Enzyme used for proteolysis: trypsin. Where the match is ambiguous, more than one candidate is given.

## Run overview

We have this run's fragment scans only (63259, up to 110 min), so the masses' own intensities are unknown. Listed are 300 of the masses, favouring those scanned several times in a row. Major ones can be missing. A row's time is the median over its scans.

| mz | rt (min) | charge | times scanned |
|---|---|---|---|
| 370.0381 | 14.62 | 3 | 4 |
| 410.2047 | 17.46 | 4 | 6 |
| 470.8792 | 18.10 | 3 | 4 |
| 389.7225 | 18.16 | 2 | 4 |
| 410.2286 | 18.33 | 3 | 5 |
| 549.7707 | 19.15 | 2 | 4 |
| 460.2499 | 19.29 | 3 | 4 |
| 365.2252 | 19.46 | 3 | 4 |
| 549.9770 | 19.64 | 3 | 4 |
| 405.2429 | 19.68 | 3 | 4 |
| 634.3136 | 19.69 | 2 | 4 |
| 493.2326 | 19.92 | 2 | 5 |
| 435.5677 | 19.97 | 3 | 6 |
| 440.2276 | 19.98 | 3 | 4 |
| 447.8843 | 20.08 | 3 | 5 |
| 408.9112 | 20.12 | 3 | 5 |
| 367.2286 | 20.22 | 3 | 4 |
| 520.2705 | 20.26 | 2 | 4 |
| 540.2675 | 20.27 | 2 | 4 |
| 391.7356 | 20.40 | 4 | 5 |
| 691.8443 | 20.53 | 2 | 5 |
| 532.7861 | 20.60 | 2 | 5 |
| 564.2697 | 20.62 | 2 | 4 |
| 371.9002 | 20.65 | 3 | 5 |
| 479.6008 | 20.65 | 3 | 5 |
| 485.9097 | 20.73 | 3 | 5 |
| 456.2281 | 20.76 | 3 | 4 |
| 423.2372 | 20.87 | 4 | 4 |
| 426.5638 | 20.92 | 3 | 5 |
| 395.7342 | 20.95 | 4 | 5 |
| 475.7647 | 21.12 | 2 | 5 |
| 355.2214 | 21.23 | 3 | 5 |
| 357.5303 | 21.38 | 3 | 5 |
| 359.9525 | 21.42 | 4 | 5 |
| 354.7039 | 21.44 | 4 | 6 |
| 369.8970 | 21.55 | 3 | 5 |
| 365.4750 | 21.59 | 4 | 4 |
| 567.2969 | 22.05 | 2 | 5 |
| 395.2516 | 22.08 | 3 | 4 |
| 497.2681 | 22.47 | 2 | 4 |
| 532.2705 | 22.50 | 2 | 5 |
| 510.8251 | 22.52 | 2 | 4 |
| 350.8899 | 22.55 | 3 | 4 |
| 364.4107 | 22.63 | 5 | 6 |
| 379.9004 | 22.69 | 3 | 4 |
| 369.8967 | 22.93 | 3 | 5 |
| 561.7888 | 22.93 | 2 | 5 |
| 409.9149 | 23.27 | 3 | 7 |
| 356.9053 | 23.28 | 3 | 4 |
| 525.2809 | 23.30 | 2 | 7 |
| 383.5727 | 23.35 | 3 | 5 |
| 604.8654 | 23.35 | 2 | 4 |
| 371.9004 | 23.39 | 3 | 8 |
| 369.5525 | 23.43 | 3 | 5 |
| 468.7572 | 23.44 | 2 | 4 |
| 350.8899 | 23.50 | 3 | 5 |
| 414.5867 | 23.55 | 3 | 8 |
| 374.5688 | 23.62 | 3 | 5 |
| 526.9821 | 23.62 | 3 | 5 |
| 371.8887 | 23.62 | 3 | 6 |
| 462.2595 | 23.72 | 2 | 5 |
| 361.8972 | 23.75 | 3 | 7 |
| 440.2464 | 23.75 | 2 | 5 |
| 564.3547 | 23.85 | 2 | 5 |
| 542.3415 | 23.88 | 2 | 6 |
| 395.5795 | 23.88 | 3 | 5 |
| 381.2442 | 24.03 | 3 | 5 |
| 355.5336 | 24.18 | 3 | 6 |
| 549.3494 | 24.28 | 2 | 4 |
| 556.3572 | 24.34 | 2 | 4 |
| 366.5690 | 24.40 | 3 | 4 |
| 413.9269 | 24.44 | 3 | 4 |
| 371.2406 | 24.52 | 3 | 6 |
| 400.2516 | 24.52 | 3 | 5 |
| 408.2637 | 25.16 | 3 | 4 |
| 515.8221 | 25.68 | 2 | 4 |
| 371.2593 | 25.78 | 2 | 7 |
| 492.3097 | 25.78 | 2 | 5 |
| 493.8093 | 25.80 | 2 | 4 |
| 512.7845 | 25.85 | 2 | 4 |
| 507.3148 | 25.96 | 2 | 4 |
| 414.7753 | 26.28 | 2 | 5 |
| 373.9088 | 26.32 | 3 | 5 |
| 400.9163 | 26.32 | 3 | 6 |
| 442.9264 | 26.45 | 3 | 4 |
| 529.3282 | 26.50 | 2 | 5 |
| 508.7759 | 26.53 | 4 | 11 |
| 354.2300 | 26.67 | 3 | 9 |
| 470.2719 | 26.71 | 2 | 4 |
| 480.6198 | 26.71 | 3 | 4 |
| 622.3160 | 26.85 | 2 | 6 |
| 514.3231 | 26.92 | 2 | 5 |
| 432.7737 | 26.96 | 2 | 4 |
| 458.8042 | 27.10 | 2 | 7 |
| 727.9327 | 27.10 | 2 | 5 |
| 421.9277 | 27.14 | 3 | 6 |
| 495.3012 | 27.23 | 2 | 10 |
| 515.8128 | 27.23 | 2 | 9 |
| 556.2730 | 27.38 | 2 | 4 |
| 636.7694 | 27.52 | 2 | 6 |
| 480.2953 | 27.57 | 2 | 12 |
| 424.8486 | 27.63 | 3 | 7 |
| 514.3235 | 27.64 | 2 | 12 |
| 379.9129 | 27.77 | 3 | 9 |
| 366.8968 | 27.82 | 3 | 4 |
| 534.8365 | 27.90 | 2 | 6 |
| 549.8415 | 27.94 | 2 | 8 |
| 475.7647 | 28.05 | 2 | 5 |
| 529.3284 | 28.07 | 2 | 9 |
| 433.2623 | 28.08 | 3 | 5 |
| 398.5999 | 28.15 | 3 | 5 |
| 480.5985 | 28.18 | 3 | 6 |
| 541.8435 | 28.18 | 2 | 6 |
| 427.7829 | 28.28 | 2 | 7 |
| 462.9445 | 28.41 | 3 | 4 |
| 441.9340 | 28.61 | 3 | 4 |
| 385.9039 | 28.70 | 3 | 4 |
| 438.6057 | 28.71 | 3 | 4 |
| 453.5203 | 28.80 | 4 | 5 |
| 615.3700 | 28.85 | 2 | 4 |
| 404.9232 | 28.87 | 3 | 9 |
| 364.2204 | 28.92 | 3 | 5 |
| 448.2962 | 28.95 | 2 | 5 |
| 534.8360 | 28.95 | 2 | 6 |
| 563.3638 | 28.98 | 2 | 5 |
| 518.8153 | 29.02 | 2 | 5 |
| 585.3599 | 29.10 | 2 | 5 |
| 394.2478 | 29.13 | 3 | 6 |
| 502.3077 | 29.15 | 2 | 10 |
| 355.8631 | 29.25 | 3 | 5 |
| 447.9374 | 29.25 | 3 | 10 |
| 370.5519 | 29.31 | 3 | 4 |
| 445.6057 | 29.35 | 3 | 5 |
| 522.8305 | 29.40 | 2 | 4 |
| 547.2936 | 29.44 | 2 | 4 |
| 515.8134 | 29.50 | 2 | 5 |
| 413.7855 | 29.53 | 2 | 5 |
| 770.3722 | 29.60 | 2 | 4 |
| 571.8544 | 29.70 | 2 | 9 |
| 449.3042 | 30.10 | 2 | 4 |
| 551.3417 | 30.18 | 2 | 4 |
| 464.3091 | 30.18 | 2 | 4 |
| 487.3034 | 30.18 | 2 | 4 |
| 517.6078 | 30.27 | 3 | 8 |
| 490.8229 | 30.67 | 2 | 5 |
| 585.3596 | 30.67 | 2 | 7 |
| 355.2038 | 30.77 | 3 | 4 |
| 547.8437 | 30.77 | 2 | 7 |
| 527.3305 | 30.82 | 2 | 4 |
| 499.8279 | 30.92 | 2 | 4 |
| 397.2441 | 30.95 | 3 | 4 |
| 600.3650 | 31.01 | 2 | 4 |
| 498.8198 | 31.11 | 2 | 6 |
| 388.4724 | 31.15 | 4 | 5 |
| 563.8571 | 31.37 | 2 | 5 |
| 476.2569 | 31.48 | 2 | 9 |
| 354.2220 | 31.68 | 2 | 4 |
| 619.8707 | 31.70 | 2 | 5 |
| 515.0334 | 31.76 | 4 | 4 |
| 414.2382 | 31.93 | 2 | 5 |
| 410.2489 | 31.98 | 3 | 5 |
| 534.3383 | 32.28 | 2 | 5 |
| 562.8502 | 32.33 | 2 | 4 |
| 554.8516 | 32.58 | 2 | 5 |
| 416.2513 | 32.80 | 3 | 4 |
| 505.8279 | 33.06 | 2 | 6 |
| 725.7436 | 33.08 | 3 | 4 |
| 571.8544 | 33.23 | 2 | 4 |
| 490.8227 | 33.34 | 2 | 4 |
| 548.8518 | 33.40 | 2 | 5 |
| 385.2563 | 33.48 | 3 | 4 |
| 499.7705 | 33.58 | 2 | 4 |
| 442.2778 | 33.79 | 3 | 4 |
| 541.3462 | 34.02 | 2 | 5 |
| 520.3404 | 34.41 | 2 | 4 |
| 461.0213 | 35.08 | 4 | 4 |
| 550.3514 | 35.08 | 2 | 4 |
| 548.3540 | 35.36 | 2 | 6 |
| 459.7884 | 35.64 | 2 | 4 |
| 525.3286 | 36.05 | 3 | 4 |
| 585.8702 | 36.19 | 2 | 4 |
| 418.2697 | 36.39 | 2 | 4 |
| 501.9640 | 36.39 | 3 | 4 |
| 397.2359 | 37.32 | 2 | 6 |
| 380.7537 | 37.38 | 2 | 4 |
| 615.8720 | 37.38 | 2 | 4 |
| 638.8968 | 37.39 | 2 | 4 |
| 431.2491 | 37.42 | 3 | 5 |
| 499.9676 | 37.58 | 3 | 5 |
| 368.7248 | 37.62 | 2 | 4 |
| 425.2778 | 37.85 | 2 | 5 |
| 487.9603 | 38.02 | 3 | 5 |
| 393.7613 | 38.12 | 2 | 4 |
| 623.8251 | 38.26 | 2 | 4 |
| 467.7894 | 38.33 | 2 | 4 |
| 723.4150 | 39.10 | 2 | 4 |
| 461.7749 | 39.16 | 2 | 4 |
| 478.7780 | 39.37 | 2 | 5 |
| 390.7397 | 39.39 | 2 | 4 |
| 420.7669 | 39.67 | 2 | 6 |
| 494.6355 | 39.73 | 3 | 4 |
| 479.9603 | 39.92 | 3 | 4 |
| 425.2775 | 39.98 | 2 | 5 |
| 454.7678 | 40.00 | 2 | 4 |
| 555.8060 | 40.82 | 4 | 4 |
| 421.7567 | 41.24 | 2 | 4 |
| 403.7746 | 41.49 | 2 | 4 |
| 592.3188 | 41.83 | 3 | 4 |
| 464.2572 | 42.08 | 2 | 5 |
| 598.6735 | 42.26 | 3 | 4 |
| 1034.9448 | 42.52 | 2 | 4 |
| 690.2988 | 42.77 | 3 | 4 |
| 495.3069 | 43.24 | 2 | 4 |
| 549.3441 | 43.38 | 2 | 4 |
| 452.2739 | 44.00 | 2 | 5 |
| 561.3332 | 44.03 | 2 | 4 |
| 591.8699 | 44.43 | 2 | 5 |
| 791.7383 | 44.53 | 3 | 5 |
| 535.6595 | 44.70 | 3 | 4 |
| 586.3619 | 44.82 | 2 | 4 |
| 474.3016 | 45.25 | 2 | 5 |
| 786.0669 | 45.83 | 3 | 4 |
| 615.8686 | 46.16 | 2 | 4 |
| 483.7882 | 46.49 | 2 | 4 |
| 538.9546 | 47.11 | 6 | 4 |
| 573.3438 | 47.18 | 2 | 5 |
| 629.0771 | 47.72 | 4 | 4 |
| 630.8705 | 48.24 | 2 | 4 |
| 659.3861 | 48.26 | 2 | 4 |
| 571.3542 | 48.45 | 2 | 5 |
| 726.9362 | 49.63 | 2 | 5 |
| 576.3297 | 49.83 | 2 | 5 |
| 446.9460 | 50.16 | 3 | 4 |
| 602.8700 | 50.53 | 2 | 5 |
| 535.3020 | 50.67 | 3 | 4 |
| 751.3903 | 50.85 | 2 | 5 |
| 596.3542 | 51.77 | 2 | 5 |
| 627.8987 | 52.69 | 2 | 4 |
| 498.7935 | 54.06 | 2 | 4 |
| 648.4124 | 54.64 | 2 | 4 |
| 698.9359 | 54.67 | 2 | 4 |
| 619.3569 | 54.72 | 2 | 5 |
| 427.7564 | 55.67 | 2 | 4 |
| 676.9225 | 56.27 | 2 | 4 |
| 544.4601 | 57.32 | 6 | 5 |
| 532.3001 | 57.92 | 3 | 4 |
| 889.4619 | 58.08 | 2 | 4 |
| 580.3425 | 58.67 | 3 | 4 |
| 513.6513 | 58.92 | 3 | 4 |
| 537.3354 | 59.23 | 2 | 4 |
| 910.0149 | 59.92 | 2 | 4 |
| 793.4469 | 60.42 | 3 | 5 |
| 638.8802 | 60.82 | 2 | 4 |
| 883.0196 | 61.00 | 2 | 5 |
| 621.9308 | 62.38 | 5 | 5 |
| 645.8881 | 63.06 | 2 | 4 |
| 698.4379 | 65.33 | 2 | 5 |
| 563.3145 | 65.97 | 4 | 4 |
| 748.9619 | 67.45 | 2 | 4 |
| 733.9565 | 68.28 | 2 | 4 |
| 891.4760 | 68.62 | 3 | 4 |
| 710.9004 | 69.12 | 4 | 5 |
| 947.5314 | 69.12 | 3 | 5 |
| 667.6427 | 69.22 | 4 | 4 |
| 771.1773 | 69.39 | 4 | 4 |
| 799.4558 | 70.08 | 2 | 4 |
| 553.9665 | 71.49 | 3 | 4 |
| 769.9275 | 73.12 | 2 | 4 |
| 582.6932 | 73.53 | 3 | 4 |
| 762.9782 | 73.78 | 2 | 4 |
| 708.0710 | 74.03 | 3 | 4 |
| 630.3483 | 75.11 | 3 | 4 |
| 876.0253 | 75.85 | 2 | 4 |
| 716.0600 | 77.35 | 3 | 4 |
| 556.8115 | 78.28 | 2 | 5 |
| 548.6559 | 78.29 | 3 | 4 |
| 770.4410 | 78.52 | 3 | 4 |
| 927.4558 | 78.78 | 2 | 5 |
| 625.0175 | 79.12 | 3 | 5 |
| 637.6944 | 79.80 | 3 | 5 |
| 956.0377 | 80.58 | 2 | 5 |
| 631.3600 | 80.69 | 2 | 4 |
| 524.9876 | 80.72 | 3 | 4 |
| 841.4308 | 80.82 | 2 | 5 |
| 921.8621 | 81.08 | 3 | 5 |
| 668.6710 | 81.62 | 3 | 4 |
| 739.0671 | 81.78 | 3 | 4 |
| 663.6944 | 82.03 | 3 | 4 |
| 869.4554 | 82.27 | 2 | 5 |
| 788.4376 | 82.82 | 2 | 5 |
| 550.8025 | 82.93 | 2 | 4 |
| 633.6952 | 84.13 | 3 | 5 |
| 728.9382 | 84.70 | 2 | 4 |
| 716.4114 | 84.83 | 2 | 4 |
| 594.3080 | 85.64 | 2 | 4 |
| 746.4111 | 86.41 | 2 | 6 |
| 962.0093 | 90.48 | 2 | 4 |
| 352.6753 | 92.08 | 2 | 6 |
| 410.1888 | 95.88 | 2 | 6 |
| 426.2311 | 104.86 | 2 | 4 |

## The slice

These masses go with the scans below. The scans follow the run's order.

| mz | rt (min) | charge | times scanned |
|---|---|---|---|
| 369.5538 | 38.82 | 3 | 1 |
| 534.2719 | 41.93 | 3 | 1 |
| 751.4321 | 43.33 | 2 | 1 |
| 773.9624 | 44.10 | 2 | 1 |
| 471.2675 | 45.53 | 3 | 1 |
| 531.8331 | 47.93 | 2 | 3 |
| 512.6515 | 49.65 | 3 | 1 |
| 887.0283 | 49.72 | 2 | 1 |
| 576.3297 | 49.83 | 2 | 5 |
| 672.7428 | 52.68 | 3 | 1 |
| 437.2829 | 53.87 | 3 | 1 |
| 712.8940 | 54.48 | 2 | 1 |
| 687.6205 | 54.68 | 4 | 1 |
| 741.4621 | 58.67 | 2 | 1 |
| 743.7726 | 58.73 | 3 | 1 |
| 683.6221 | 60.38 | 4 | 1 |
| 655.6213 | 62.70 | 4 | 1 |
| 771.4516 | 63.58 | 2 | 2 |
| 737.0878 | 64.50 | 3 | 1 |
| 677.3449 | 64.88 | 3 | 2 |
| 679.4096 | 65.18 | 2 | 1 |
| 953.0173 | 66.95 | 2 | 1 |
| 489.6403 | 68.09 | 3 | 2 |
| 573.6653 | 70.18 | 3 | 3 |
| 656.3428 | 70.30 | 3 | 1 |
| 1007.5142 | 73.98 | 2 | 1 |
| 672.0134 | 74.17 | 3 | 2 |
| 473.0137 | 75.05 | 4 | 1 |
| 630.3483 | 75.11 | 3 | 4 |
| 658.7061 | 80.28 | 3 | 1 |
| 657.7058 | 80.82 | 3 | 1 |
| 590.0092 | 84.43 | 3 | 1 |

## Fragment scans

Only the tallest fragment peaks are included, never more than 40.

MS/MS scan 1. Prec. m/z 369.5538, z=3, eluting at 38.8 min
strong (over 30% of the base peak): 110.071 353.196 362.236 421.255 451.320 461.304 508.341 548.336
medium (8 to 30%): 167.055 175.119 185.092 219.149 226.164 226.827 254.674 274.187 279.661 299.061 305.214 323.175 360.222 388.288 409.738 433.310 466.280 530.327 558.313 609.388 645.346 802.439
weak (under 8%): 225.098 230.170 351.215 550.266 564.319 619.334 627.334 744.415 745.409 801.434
Annotation:
| m/z | ion |
|---|---|
| 175.119 | y1 +R |
| 274.187 | y2 +V |
| 421.255 | y3 +F |
| 558.313 | y4 +H |
| 279.661 | y4^2 |
| 645.346 | y5 +S |
| 323.175 | y5^2 |
| 744.415 | y6 +V |
| 362.236 | b1 +[+304.2071]-G |
| 461.304 | b2 +V |
| 548.336 | b3 +S |
| 627.334 | y5-18 |
| 530.327 | b3-18 |
| 433.310 | a2 |
| 225.098 | internal-SH |
| 110.071 | imm. H |
| 305.214 | tag ion |
Interpretation: [+304.2071]-GVSHFVR with an M+1 precursor
Certainty: 99%

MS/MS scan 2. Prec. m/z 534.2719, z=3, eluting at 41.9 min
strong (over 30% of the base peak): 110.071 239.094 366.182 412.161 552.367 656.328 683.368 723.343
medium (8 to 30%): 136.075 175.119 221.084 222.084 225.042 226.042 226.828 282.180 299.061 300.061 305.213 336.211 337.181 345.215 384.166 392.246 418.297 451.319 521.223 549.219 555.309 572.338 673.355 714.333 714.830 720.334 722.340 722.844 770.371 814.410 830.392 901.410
Annotation:
| m/z | ion |
|---|---|
| 175.119 | y1 +R |
| 673.355 | y5 |
| 337.181 | y5^2 |
| 392.246 | b1 +[+304.2071]-S |
| 555.309 | b2 +Y |
| 683.368 | b3 +Q |
| 814.410 | b4 +M |
| 656.328 | y5-17 |
| 770.371 | y6-17 |
| 901.410 | y7-17 |
| 136.075 | imm. Y |
| 305.213 | tag ion |
Interpretation: [+304.2071]-SYQMNPMNRR
Certainty: 99%

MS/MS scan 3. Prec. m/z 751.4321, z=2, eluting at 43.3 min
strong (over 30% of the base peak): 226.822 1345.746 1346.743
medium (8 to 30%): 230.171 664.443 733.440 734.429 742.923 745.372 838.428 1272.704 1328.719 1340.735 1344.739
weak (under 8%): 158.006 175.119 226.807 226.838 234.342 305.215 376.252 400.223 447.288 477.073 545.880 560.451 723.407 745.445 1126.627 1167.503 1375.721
Annotation:
| m/z | ion |
|---|---|
| 175.119 | y1 +R |
| 664.443 | y3 +K[+304.2071]G |
| 1126.627 | y7 |
| 376.252 | b1 +[+304.2071]-A |
| 447.288 | b2 +A |
| 723.407 | b4 +FE |
| 838.428 | b5 +D |
| 742.923 | parent-17^2 |
| 305.215 | tag ion |
Interpretation: [+304.2071]-AAFEDK[+304.2071]GR
Certainty: 98%

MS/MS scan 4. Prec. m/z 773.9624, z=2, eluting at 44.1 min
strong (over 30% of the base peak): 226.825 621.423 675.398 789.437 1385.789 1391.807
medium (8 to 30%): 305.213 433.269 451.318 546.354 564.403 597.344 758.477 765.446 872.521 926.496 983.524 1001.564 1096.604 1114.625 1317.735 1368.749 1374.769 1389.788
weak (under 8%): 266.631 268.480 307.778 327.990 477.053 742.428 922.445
Annotation:
| m/z | ion |
|---|---|
| 451.318 | y1 +K[+304.2071] |
| 564.403 | y2 +L |
| 621.423 | y3 +G |
| 758.477 | y4 +H |
| 872.521 | y5 +N |
| 1001.564 | y6 +E |
| 433.269 | b1 +[+304.2071]-Q |
| 546.354 | b2 +L |
| 675.398 | b3 +E |
| 789.437 | b4 +N |
| 926.496 | b5 +H |
| 983.524 | b6 +G |
| 1096.604 | b7 +L |
| 765.446 | parent-17^2 |
| 305.213 | tag ion |
Interpretation: [+304.2071]-QLENHGLK[+304.2071]
Certainty: 99%

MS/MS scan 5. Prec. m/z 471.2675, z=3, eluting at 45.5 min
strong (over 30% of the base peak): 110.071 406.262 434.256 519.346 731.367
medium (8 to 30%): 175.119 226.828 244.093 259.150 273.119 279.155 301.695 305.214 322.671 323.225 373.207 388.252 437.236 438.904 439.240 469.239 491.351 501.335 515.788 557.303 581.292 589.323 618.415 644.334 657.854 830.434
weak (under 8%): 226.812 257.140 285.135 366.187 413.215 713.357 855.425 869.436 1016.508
Annotation: -
Interpretation: no confident match

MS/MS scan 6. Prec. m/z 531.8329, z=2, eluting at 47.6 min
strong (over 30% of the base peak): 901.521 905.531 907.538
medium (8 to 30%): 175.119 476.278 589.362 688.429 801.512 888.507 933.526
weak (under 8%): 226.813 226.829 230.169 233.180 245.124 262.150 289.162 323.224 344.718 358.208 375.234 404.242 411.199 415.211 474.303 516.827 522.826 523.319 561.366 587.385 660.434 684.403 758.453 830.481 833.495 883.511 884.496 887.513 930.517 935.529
Annotation:
| m/z | ion |
|---|---|
| 175.119 | y1 +R |
| 262.150 | y2 +S |
| 375.234 | y3 +L |
| 474.303 | y4 +V |
| 587.385 | y5 +I |
| 476.278 | b2 +[+304.2071]-GN |
| 589.362 | b3 +I |
| 688.429 | b4 +V |
| 801.512 | b5 +L |
| 245.124 | y2-17 |
| 358.208 | y3-17 |
| 684.403 | y6-17 |
| 561.366 | a3 |
| 660.434 | a4 |
| 522.826 | parent-18^2 |
| 523.319 | parent-17^2 |
Interpretation: [+304.2071]-GNIVLSR
Certainty: 99%

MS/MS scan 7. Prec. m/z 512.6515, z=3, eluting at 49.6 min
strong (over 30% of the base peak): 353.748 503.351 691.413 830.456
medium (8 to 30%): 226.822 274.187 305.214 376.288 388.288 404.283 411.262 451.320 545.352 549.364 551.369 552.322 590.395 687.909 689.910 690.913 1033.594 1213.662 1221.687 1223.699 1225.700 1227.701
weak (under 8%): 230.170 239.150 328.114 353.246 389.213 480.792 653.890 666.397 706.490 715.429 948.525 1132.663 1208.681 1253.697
Annotation:
| m/z | ion |
|---|---|
| 451.320 | y1 +K[+304.2071] |
| 706.490 | y3 +VR |
| 353.748 | y3^2 |
| 411.262 | y4^2 +D |
| 1033.594 | y6 +PD |
| 1132.663 | y7 +V |
| 404.283 | b1 +[+304.2071]-V |
| 503.351 | b2 +V |
| 715.429 | b4 +PD |
| 830.456 | b5 +D |
| 590.395 | y2-17 |
| 376.288 | a1 |
| 328.114 | internal-PDD |
| 305.214 | tag ion |
Interpretation: [+304.2071]-VVPDDVRK[+304.2071]
Certainty: 99%

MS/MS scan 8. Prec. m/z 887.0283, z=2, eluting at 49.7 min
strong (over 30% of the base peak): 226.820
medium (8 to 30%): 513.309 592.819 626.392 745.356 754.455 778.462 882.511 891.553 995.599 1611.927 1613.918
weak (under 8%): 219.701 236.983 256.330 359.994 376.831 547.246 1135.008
Annotation:
| m/z | ion |
|---|---|
| 778.462 | y4 |
| 891.553 | y5 +L |
| 513.309 | b2 +[+304.2071]-AH |
| 626.392 | b3 +L |
| 754.455 | b4 +Q |
| 882.511 | b5 +Q |
| 995.599 | b6 +L |
Interpretation: [+304.2071]-AHLQQLPETK[+304.2071]
Certainty: 99%

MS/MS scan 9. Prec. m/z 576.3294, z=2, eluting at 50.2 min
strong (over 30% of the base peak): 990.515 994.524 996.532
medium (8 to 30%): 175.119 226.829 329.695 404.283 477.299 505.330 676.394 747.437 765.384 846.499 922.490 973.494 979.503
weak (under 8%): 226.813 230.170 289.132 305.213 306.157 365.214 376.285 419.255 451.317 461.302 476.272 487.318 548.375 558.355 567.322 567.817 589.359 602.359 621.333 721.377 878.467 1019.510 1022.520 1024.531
Annotation:
| m/z | ion |
|---|---|
| 175.119 | y1 +R |
| 306.157 | y2 +M |
| 476.272 | b2 +[+304.2071]-GN |
| 589.359 | b3 +I |
| 676.394 | b4 +S |
| 747.437 | b5 +A |
| 846.499 | b6 +V |
| 289.132 | y2-17 |
| 329.695 | y6-18^2 |
| 567.322 | parent-18^2 |
| 567.817 | parent-17^2 |
| 305.213 | tag ion |
Interpretation: [+304.2071]-GNISAVMR
Certainty: 99%
Another precursor seems to contribute: [+304.2071]-NMAGSLVR, charge 2, m/z 576.33; its peaks: y6 602.359, b3 621.333, b5 765.384, b6 878.467

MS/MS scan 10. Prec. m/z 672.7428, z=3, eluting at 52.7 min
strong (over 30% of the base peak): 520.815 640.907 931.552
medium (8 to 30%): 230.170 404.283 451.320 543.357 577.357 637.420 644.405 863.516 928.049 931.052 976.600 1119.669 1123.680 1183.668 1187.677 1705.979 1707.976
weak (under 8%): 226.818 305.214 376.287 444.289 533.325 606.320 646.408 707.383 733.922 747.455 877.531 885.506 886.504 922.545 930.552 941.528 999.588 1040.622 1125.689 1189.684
Annotation:
| m/z | ion |
|---|---|
| 451.320 | y1 +K[+304.2071] |
| 637.420 | y3 +SV |
| 863.516 | y5 +PE |
| 976.600 | y6 +L |
| 1040.622 | b4 |
| 520.815 | b4^2 |
| 577.357 | b5^2 +L |
| 733.922 | b8^2 +PES |
| 305.214 | tag ion |
Interpretation: [+304.2071]-TK[+304.2071]SDLPESVK[+304.2071]
Certainty: 99%

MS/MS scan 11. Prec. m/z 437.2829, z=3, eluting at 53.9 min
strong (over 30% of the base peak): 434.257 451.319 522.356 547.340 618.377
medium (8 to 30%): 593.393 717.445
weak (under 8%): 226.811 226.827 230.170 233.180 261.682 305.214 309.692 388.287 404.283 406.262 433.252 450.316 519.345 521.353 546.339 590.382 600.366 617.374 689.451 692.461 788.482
Annotation:
| m/z | ion |
|---|---|
| 451.319 | y1 +K[+304.2071] |
| 522.356 | y2 +A |
| 261.682 | y2^2 |
| 593.393 | y3 +A |
| 692.461 | y4 +V |
| 434.257 | b1 +[+304.2071]-E |
| 547.340 | b2 +I |
| 618.377 | b3 +A |
| 717.445 | b4 +V |
| 788.482 | b5 +A |
| 600.366 | b3-18 |
| 406.262 | a1 |
| 519.345 | a2 |
| 590.382 | a3 |
| 689.451 | a4 |
| 305.214 | tag ion |
Interpretation: [+304.2071]-EIAVAAK[+304.2071]
Certainty: 99%

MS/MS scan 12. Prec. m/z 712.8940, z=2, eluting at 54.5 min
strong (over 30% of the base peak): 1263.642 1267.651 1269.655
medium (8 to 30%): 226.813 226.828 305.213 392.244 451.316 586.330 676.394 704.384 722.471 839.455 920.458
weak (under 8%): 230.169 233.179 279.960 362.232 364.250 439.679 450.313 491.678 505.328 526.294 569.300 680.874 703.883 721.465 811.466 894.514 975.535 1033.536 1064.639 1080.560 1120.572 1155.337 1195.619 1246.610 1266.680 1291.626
Annotation:
| m/z | ion |
|---|---|
| 586.330 | y6 |
| 920.458 | y9 +GNY |
| 1033.536 | y10 +L |
| 392.244 | b1 +[+304.2071]-S |
| 505.328 | b2 +L |
| 676.394 | b4 +GN |
| 839.455 | b5 +Y |
| 1080.560 | b8 +PGS |
| 569.300 | y6-17 |
| 364.250 | a1 |
| 703.883 | parent-18^2 |
| 704.384 | parent-17^2 |
| 305.213 | tag ion |
Interpretation: [+304.2071]-SLGNYPGSLGR
Certainty: 99%

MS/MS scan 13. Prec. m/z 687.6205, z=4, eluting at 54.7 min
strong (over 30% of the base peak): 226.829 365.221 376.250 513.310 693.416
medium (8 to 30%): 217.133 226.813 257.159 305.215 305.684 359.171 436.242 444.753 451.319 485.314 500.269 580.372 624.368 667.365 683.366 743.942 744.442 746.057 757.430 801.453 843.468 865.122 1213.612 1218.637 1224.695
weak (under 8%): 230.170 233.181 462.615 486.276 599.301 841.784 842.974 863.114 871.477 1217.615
Annotation:
| m/z | ion |
|---|---|
| 451.319 | y1 +K[+304.2071] |
| 580.372 | y4^2 +EFK[+304.2071] |
| 693.416 | y6^2 +PE |
| 462.615 | y6^3 |
| 743.942 | y7^2 +T |
| 801.453 | y8^2 +D |
| 376.250 | b1 +[+304.2071]-A |
| 513.310 | b2 +H |
| 257.159 | b2^2 |
| 305.684 | b3^2 +P |
| 757.430 | b4 +F |
| 871.477 | b5 +N |
| 436.242 | b5^2 |
| 500.269 | b6^2 +Q |
| 485.314 | a2 |
| 683.366 | parent-17^4 |
| 359.171 | internal-PFN |
| 305.215 | tag ion |
| 744.442 | y7^2 iso1 |
Interpretation: [+304.2071]-AHPFNQM[+15.9949]DTPEEFK[+304.2071]K[+304.2071]
Certainty: 99%

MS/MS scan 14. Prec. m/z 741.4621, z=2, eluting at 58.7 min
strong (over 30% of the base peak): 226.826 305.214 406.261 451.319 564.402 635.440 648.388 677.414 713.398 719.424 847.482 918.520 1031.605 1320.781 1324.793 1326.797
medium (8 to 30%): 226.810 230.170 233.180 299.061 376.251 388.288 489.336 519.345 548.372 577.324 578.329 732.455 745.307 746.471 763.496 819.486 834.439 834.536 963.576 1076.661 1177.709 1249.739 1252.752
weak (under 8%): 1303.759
Annotation:
| m/z | ion |
|---|---|
| 451.319 | y1 +K[+304.2071] |
| 564.402 | y2 +L |
| 635.440 | y3 +A |
| 763.496 | y4 +Q |
| 834.536 | y5 +A |
| 963.576 | y6 +E |
| 1076.661 | y7 +L |
| 406.261 | b1 +[+304.2071]-T |
| 519.345 | b2 +L |
| 648.388 | b3 +E |
| 719.424 | b4 +A |
| 847.482 | b5 +Q |
| 918.520 | b6 +A |
| 1031.605 | b7 +L |
| 746.471 | y4-17 |
| 819.486 | a5 |
| 732.455 | parent-18^2 |
| 305.214 | tag ion |
Interpretation: [+304.2071]-TLEAQALK[+304.2071]
Certainty: 99%

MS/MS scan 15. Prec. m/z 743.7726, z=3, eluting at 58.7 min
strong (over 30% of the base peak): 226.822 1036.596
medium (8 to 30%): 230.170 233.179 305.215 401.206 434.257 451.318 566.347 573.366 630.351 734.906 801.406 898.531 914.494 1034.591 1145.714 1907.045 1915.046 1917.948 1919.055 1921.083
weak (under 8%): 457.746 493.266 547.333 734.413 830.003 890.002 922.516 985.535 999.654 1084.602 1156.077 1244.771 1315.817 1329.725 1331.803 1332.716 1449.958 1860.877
Annotation:
| m/z | ion |
|---|---|
| 451.318 | y1 +K[+304.2071] |
| 566.347 | y2 +D |
| 1145.714 | y4 +FK[+304.2071] |
| 573.366 | y4^2 |
| 1244.771 | y5 +V |
| 1315.817 | y6 +A |
| 830.003 | y9^2 +TEI |
| 898.531 | y10^2 +H |
| 434.257 | b1 +[+304.2071]-E |
| 801.406 | b4 +HTE |
| 401.206 | b4^2 |
| 914.494 | b5 +I |
| 457.746 | b5^2 |
| 985.535 | b6 +A |
| 493.266 | b6^2 |
| 1084.602 | b7 +V |
| 890.002 | b10^2 +FK[+304.2071]D |
| 305.215 | tag ion |
Interpretation: [+304.2071]-EHTEIAVFK[+304.2071]DK[+304.2071]
Certainty: 99%

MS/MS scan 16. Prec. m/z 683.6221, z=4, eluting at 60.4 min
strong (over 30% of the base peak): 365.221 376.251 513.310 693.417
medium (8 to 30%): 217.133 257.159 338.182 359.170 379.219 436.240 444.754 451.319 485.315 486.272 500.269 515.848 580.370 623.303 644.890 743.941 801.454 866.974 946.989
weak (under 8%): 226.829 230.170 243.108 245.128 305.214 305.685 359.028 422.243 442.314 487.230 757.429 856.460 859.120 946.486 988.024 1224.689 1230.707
Relative to scan 13, the neutral mass is about 15.99 Da lighter. Shared peaks include that scan's b4, b5^2, b6^2, y1, y4^2, y6^2, y7^2 and y8^2.
Annotation:
| m/z | ion |
|---|---|
| 451.319 | y1 +K[+304.2071] |
| 442.314 | y2^2 +K[+304.2071] |
| 515.848 | y3^2 +F |
| 580.370 | y4^2 +E |
| 644.890 | y5^2 +E |
| 693.417 | y6^2 +P |
| 743.941 | y7^2 +T |
| 801.454 | y8^2 +D |
| 866.974 | y9^2 +M |
| 988.024 | y11^2 +NQ |
| 376.251 | b1 +[+304.2071]-A |
| 513.310 | b2 +H |
| 257.159 | b2^2 |
| 305.685 | b3^2 +P |
| 757.429 | b4 +F |
| 379.219 | b4^2 |
| 436.240 | b5^2 +N |
| 500.269 | b6^2 +Q |
| 623.303 | b8^2 +MD |
| 485.315 | a2 |
| 217.133 | internal-PF-28 |
| 243.108 | internal-NQ |
| 245.128 | internal-PF |
| 359.170 | internal-PFN |
| 487.230 | internal-PFNQ |
| 305.214 | tag ion |
Interpretation: [+304.2071]-AHPFNQMDTPEEFK[+304.2071]K[+304.2071]
Certainty: 99%

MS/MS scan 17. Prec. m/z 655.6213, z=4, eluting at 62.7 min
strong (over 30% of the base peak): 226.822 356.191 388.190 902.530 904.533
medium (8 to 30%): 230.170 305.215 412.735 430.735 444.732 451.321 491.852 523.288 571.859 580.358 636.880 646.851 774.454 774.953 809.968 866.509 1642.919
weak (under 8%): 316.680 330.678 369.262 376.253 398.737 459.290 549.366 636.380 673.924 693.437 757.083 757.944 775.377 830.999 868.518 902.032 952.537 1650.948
Annotation:
| m/z | ion |
|---|---|
| 451.321 | y1 +K[+304.2071] |
| 491.852 | y3^2 +K[+304.2071]V |
| 549.366 | y4^2 +D |
| 774.454 | y8^2 |
| 809.968 | y9^2 +A |
| 866.509 | y10^2 +I |
| 376.253 | b1 +[+304.2071]-A |
| 523.288 | b2 +M[+15.9949] |
| 330.678 | b3^2 +H |
| 775.377 | b4 +D |
| 388.190 | b4^2 |
| 444.732 | b5^2 +I |
| 459.290 | b2-64 |
| 305.215 | tag ion |
| 774.953 | y8^2 iso1 |
Interpretation: [+304.2071]-AM[+15.9949]HDIIASDTFDK[+304.2071]VK[+304.2071]
Certainty: 99%

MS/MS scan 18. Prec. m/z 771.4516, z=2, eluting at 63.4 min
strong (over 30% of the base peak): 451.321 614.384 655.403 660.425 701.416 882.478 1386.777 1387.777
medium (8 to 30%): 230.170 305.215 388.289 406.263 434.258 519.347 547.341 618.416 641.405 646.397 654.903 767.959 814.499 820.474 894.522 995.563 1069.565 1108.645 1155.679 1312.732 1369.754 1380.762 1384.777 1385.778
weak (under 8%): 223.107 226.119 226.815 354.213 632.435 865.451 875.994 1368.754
Annotation:
| m/z | ion |
|---|---|
| 882.478 | y9 |
| 995.563 | y10 +I |
| 1108.645 | y11 +L |
| 434.258 | b1 +[+304.2071]-E |
| 547.341 | b2 +L |
| 660.425 | b3 +I |
| 814.499 | b5 +PG |
| 354.213 | y3-17 |
| 865.451 | y9-17 |
| 406.263 | a1 |
| 519.347 | a2 |
| 632.435 | a3 |
| 305.215 | tag ion |
Interpretation: [+304.2071]-ELIPGGVNSPVR
Certainty: 90%

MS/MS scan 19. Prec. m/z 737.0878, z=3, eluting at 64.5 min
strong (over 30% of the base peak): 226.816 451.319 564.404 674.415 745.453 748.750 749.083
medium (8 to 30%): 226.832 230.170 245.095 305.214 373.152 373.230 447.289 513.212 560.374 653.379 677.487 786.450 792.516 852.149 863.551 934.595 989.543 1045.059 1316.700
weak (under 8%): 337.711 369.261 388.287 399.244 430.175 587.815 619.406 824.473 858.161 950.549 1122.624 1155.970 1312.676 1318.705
Annotation:
| m/z | ion |
|---|---|
| 451.319 | y1 +K[+304.2071] |
| 564.404 | y2 +I |
| 677.487 | y3 +I |
| 792.516 | y4 +D |
| 863.551 | y5 +A |
| 934.595 | y6 +A |
| 447.289 | b2 +[+304.2071]-AA |
| 560.374 | b3 +I |
| 674.415 | b4 +N |
| 745.453 | b5 +A |
| 989.543 | b7 +PM[+15.9949] |
| 245.095 | internal-PM[+15.9949] |
| 373.152 | internal-PM[+15.9949]Q |
| 430.175 | internal-NAPM[+15.9949] |
| 305.214 | tag ion |
Interpretation: [+304.2071]-AAINAPM[+15.9949]QGTAADIIK[+304.2071]
Certainty: 99%

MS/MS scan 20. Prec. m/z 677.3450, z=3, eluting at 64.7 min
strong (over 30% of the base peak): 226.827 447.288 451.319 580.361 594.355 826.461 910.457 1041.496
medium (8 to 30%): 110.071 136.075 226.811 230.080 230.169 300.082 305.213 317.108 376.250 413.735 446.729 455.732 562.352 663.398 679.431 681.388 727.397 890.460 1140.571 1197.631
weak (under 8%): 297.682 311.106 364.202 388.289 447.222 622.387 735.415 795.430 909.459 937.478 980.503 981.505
Annotation:
| m/z | ion |
|---|---|
| 451.319 | y1 +K[+304.2071] |
| 580.361 | y2 +E |
| 727.397 | y3 +M[+15.9949] |
| 364.202 | y3^2 |
| 890.460 | y4 +Y |
| 376.250 | b1 +[+304.2071]-A |
| 447.288 | b2 +A |
| 594.355 | b3 +F |
| 681.388 | b4 +S |
| 795.430 | b5 +N |
| 910.457 | b6 +D |
| 1041.496 | b7 +M |
| 1140.571 | b8 +V |
| 562.352 | y2-18 |
| 663.398 | y3-64 |
| 826.461 | y4-64 |
| 311.106 | internal-YM[+15.9949] |
| 317.108 | internal-SND |
| 136.075 | imm. Y |
| 305.213 | tag ion |
Interpretation: [+304.2071]-AAFSNDMVYM[+15.9949]EK[+304.2071]
Certainty: 99%

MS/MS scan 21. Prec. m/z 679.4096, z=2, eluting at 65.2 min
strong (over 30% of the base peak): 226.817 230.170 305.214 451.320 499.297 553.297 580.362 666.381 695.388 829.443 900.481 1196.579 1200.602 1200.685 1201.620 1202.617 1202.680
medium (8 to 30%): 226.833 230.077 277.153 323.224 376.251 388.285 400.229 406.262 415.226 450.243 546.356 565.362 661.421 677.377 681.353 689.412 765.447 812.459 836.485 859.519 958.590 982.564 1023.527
Annotation:
| m/z | ion |
|---|---|
| 400.229 | y4 |
| 499.297 | y5 +V |
| 812.459 | y8 +LAQ[+0.9840] |
| 982.564 | y10 +GI |
| 376.251 | b1 +[+304.2071]-A |
| 546.356 | b3 +GI |
| 859.519 | b6 +LAQ[+0.9840] |
| 958.590 | b7 +V |
| 305.214 | tag ion |
Interpretation: [+304.2071]-AGILAQ[+0.9840]VPAGR
Certainty: 55%

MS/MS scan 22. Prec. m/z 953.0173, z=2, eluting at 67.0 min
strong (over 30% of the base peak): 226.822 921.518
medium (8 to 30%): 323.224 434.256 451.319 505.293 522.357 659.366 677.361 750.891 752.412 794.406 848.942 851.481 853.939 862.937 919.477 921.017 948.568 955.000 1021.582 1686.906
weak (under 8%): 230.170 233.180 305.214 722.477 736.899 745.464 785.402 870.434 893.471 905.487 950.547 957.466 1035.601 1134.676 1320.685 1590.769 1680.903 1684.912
Annotation:
| m/z | ion |
|---|---|
| 451.319 | y1 +K[+304.2071] |
| 522.357 | y2 +A |
| 722.477 | y4 +SL |
| 948.568 | y6 +PE |
| 1035.601 | y7 +S |
| 434.256 | b1 +[+304.2071]-E |
| 505.293 | b2 +A |
| 870.434 | b5 +M[+15.9949]AF |
| 957.466 | b6 +S |
| 659.366 | b4-64 |
| 893.471 | b6-64 |
| 921.017 | parent-64^2 |
| 305.214 | tag ion |
Interpretation: [+304.2071]-EAM[+15.9949]AFSPESLAK[+304.2071]
Certainty: 99%

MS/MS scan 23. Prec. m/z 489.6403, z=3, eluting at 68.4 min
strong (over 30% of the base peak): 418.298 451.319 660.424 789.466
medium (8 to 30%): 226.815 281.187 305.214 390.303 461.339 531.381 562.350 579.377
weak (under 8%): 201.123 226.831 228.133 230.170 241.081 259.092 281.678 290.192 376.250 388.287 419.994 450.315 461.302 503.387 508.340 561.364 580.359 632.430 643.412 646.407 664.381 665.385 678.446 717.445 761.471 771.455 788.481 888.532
Annotation:
| m/z | ion |
|---|---|
| 451.319 | y1 +K[+304.2071] |
| 579.377 | y2 +Q |
| 290.192 | y2^2 |
| 678.446 | y3 +V |
| 418.298 | b1 +[+304.2071]-L |
| 531.381 | b2 +L |
| 660.424 | b3 +E |
| 789.466 | b4 +E |
| 888.532 | b5 +V |
| 561.364 | y2-18 |
| 562.350 | y2-17 |
| 281.678 | y2-17^2 |
| 771.455 | b4-18 |
| 390.303 | a1 |
| 503.387 | a2 |
| 632.430 | a3 |
| 761.471 | a4 |
| 228.133 | internal-VQ |
| 241.081 | internal-EE-18 |
| 259.092 | internal-EE |
| 305.214 | tag ion |
Interpretation: [+304.2071]-LLEEVQK[+304.2071]
Certainty: 98%

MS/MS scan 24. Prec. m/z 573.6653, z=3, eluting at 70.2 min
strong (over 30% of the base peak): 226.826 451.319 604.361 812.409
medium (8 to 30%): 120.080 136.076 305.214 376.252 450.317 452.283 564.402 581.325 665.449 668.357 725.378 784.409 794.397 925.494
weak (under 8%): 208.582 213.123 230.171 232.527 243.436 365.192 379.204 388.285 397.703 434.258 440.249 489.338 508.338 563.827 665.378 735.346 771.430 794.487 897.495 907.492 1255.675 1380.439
Annotation:
| m/z | ion |
|---|---|
| 451.319 | y1 +K[+304.2071] |
| 564.402 | y2 +L |
| 665.449 | y3 +T |
| 794.487 | y4 +E |
| 452.283 | b1 +[+304.2071]-F |
| 581.325 | b2 +E |
| 668.357 | b3 +S |
| 725.378 | b4 +G |
| 812.409 | b5 +S |
| 925.494 | b6 +L |
| 794.397 | b5-18 |
| 784.409 | a5 |
| 897.495 | a6 |
| 120.080 | imm. F |
| 305.214 | tag ion |
Interpretation: [+304.2071]-FESGSLETLK[+304.2071]
Certainty: 99%

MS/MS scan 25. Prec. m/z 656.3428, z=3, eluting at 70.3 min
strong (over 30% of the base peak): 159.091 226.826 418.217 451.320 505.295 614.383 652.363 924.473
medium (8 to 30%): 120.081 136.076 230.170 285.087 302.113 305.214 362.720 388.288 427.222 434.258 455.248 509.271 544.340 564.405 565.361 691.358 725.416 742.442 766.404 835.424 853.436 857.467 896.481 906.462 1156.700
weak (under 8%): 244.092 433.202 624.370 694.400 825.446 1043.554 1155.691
Annotation:
| m/z | ion |
|---|---|
| 451.320 | y1 +K[+304.2071] |
| 614.383 | y2 +Y |
| 742.442 | y3 +Q |
| 857.467 | y4 +D |
| 1043.554 | y5 +W |
| 434.258 | b1 +[+304.2071]-E |
| 505.295 | b2 +A |
| 652.363 | b3 +F |
| 766.404 | b4 +N |
| 853.436 | b5 +S |
| 924.473 | b6 +A |
| 725.416 | y3-17 |
| 835.424 | b5-18 |
| 906.462 | b6-18 |
| 624.370 | a3 |
| 825.446 | a5 |
| 896.481 | a6 |
| 244.092 | internal-DQ |
| 302.113 | internal-WD |
| 120.081 | imm. F |
| 136.076 | imm. Y |
| 159.091 | imm. W |
| 305.214 | tag ion |
Interpretation: [+304.2071]-EAFNSAWDQYK[+304.2071]
Certainty: 99%

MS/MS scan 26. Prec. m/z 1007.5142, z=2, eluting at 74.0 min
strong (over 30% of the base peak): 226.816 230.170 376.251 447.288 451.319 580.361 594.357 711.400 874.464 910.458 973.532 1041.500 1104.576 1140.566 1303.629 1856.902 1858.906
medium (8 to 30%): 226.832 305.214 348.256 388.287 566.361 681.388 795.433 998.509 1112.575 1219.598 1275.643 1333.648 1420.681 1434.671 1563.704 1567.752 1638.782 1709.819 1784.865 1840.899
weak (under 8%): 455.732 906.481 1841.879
Compared with scan 20, the neutral mass is about 16.00 Da lighter. Recurring here: scan 20's b3, b4, b5, b6, b7, b8, y1 and y2. Moved by the same mass: scan 20's y3 to 711.400, y4 to 874.464.
Annotation:
| m/z | ion |
|---|---|
| 451.319 | y1 +K[+304.2071] |
| 580.361 | y2 +E |
| 711.400 | y3 +M |
| 874.464 | y4 +Y |
| 973.532 | y5 +V |
| 1104.576 | y6 +M |
| 1219.598 | y7 +D |
| 1333.648 | y8 +N |
| 1420.681 | y9 +S |
| 1567.752 | y10 +F |
| 1638.782 | y11 +A |
| 376.251 | b1 +[+304.2071]-A |
| 447.288 | b2 +A |
| 594.357 | b3 +F |
| 681.388 | b4 +S |
| 795.433 | b5 +N |
| 910.458 | b6 +D |
| 1041.500 | b7 +M |
| 1140.566 | b8 +V |
| 1303.629 | b9 +Y |
| 1434.671 | b10 +M |
| 1563.704 | b11 +E |
| 348.256 | a1 |
| 566.361 | a3 |
| 1112.575 | a8 |
| 1275.643 | a9 |
| 998.509 | parent-18^2 |
| 305.214 | tag ion |
Interpretation: [+304.2071]-AAFSNDMVYMEK[+304.2071]
Certainty: 99%

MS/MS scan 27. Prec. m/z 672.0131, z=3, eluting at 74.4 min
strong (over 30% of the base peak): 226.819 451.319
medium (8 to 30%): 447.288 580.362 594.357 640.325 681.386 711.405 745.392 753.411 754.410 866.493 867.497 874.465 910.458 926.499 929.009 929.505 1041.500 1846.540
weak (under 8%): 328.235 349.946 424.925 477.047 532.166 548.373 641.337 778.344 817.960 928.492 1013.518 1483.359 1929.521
The same neutral mass as scan 26, in a different charge state and at about the same time. Shared peaks include scan 26's b3, b4, b6, b7, y1, y2, y3 and y4.
Annotation:
| m/z | ion |
|---|---|
| 451.319 | y1 +K[+304.2071] |
| 580.362 | y2 +E |
| 711.405 | y3 +M |
| 874.465 | y4 +Y |
| 447.288 | b2 +[+304.2071]-AA |
| 594.357 | b3 +F |
| 681.386 | b4 +S |
| 910.458 | b6 +ND |
| 1041.500 | b7 +M |
Interpretation: [+304.2071]-AAFSNDMVYMEK[+304.2071]
Certainty: 99%

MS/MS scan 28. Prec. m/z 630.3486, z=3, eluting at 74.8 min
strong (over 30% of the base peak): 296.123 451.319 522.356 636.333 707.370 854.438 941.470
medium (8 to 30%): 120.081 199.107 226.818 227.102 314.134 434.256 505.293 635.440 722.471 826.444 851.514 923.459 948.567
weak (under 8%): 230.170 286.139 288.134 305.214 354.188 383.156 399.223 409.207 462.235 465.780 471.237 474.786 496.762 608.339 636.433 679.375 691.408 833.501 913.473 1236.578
Compared with scan 22, this peptide measures about 16.00 Da lighter. The peaks in common include that scan's b1, b2, y1, y2, y4 and y6. Moved by the same mass: scan 22's b5 to 854.438, b6 to 941.470.
Annotation:
| m/z | ion |
|---|---|
| 451.319 | y1 +K[+304.2071] |
| 522.356 | y2 +A |
| 635.440 | y3 +L |
| 722.471 | y4 +S |
| 851.514 | y5 +E |
| 948.567 | y6 +P |
| 474.786 | y6^2 |
| 434.256 | b1 +[+304.2071]-E |
| 505.293 | b2 +A |
| 636.333 | b3 +M |
| 707.370 | b4 +A |
| 854.438 | b5 +F |
| 941.470 | b6 +S |
| 833.501 | y5-18 |
| 465.780 | y6-18^2 |
| 923.459 | b6-18 |
| 1236.578 | b9-18 |
| 608.339 | a3 |
| 679.375 | a4 |
| 826.444 | a5 |
| 913.473 | a6 |
| 199.107 | internal-PE-28 |
| 227.102 | internal-PE |
| 296.123 | internal-SPE-18 |
| 314.134 | internal-SPE |
| 120.081 | imm. F |
| 305.214 | tag ion |
Interpretation: [+304.2071]-EAMAFSPESLAK[+304.2071]
Certainty: 99%

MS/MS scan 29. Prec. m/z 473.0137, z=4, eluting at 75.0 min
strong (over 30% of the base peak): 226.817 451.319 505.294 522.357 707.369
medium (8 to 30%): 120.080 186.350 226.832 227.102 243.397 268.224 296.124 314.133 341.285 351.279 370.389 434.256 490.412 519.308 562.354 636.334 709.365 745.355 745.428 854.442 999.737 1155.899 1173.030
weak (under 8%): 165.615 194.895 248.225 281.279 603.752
Same neutral mass as scan 28, in a different charge state and at about the same time. The peaks in common include that scan's b1, b2, b3, b4, b5, y1 and y2.
Annotation:
| m/z | ion |
|---|---|
| 451.319 | y1 +K[+304.2071] |
| 522.357 | y2 +A |
| 434.256 | b1 +[+304.2071]-E |
| 505.294 | b2 +A |
| 636.334 | b3 +M |
| 707.369 | b4 +A |
| 854.442 | b5 +F |
| 296.124 | internal-SPE-18 |
| 314.133 | internal-SPE |
| 120.080 | imm. F |
Interpretation: [+304.2071]-EAMAFSPESLAK[+304.2071]
Certainty: 99%

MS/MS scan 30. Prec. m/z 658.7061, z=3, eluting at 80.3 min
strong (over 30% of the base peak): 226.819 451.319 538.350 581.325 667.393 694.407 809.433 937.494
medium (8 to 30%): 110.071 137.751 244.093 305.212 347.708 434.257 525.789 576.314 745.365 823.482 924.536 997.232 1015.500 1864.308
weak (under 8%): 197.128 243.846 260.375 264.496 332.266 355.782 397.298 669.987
Annotation:
| m/z | ion |
|---|---|
| 451.319 | y1 +K[+304.2071] |
| 538.350 | y2 +S |
| 667.393 | y3 +E |
| 823.482 | y5 +GV |
| 924.536 | y6 +T |
| 434.257 | b1 +[+304.2071]-E |
| 581.325 | b2 +F |
| 694.407 | b3 +I |
| 809.433 | b4 +D |
| 937.494 | b5 +Q |
| 244.093 | internal-DQ |
| 305.212 | tag ion |
Interpretation: [+304.2071]-EFIDQLTGVESK[+304.2071]
Certainty: 99%

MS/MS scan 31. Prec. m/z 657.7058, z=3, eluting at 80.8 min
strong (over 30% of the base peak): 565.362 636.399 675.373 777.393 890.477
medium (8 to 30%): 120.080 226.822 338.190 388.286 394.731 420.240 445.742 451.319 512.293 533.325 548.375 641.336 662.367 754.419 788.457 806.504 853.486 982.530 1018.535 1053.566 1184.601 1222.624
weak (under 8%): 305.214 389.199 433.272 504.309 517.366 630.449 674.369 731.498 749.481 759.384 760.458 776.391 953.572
Annotation:
| m/z | ion |
|---|---|
| 451.319 | y1 +K[+304.2071] |
| 565.362 | y2 +N |
| 636.399 | y3 +A |
| 749.481 | y4 +I |
| 806.504 | y5 +G |
| 953.572 | y6 +F |
| 420.240 | b1 +[+304.2071]-D |
| 533.325 | b2 +L |
| 662.367 | b3 +E |
| 777.393 | b4 +D |
| 890.477 | b5 +L |
| 1018.535 | b6 +Q |
| 1222.624 | b8 +FG |
| 759.384 | b4-18 |
| 120.080 | imm. F |
| 305.214 | tag ion |
Interpretation: [+304.2071]-DLEDLQFGIANK[+304.2071]
Certainty: 99%
Another precursor seems to contribute: [+304.2071]-GAANGLMAEVLESHIR, charge 3, m/z 658.02; its peaks: b2 433.272, b3 504.309, y4 512.293, y5 641.336, b5 675.373, y6 754.419, b6 788.457, y7 853.486, y8 982.530, y9 1053.566, y10 1184.601

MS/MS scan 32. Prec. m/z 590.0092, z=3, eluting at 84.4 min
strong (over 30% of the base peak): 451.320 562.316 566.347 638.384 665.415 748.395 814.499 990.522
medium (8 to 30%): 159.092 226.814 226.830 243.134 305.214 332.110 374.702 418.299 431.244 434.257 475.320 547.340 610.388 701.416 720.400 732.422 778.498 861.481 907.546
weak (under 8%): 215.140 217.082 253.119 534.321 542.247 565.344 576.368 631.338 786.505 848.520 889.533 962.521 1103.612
Annotation:
| m/z | ion |
|---|---|
| 451.320 | y1 +K[+304.2071] |
| 566.347 | y2 +D |
| 665.415 | y3 +V |
| 778.498 | y4 +L |
| 907.546 | y5 +E |
| 434.257 | b1 +[+304.2071]-E |
| 562.316 | b2 +Q |
| 748.395 | b3 +W |
| 861.481 | b4 +L |
| 990.522 | b5 +E |
| 1103.612 | b6 +L |
| 889.533 | y5-18 |
| 534.321 | a2 |
| 720.400 | a3 |
| 962.521 | a5 |
| 215.140 | internal-LE-28 |
| 243.134 | internal-LE |
| 159.092 | imm. W |
| 305.214 | tag ion |
Interpretation: [+304.2071]-EQWLELVDK[+304.2071]
Certainty: 99%

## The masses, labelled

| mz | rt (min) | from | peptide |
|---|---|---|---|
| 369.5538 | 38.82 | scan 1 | [+304.2071]-GVSHFVR with an M+1 precursor |
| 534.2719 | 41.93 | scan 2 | [+304.2071]-SYQMNPMNRR |
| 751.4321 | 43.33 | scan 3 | [+304.2071]-AAFEDK[+304.2071]GR |
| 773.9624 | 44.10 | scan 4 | [+304.2071]-QLENHGLK[+304.2071] |
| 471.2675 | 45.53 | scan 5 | unknown |
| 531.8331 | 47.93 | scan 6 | [+304.2071]-GNIVLSR |
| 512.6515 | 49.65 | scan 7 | [+304.2071]-VVPDDVRK[+304.2071] |
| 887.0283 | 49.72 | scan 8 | [+304.2071]-AHLQQLPETK[+304.2071] |
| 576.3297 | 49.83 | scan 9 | [+304.2071]-GNISAVMR |
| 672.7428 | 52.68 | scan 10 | [+304.2071]-TK[+304.2071]SDLPESVK[+304.2071] |
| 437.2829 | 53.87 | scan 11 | [+304.2071]-EIAVAAK[+304.2071] |
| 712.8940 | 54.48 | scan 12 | [+304.2071]-SLGNYPGSLGR |
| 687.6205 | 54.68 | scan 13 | [+304.2071]-AHPFNQM[+15.9949]DTPEEFK[+304.2071]K[+304.2071] |
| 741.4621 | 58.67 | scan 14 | [+304.2071]-TLEAQALK[+304.2071] |
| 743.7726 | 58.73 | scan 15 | [+304.2071]-EHTEIAVFK[+304.2071]DK[+304.2071] |
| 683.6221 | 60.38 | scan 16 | [+304.2071]-AHPFNQMDTPEEFK[+304.2071]K[+304.2071] |
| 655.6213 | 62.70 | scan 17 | [+304.2071]-AM[+15.9949]HDIIASDTFDK[+304.2071]VK[+304.2071] |
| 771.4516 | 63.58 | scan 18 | [+304.2071]-ELIPGGVNSPVR |
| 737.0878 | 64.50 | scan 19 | [+304.2071]-AAINAPM[+15.9949]QGTAADIIK[+304.2071] |
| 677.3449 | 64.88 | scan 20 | [+304.2071]-AAFSNDMVYM[+15.9949]EK[+304.2071] |
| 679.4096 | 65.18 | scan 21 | [+304.2071]-AGILAQ[+0.9840]VPAGR (uncertain) |
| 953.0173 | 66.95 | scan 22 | [+304.2071]-EAM[+15.9949]AFSPESLAK[+304.2071] |
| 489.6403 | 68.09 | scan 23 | [+304.2071]-LLEEVQK[+304.2071] |
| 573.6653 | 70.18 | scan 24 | [+304.2071]-FESGSLETLK[+304.2071] |
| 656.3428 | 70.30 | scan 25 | [+304.2071]-EAFNSAWDQYK[+304.2071] |
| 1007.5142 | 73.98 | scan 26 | [+304.2071]-AAFSNDMVYMEK[+304.2071] |
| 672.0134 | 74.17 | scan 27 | [+304.2071]-AAFSNDMVYMEK[+304.2071] |
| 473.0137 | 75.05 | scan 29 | [+304.2071]-EAMAFSPESLAK[+304.2071] |
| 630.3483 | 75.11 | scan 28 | [+304.2071]-EAMAFSPESLAK[+304.2071] |
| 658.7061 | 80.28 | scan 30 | [+304.2071]-EFIDQLTGVESK[+304.2071] |
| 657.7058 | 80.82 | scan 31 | [+304.2071]-DLEDLQFGIANK[+304.2071] |
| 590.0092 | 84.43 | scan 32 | [+304.2071]-EQWLELVDK[+304.2071] |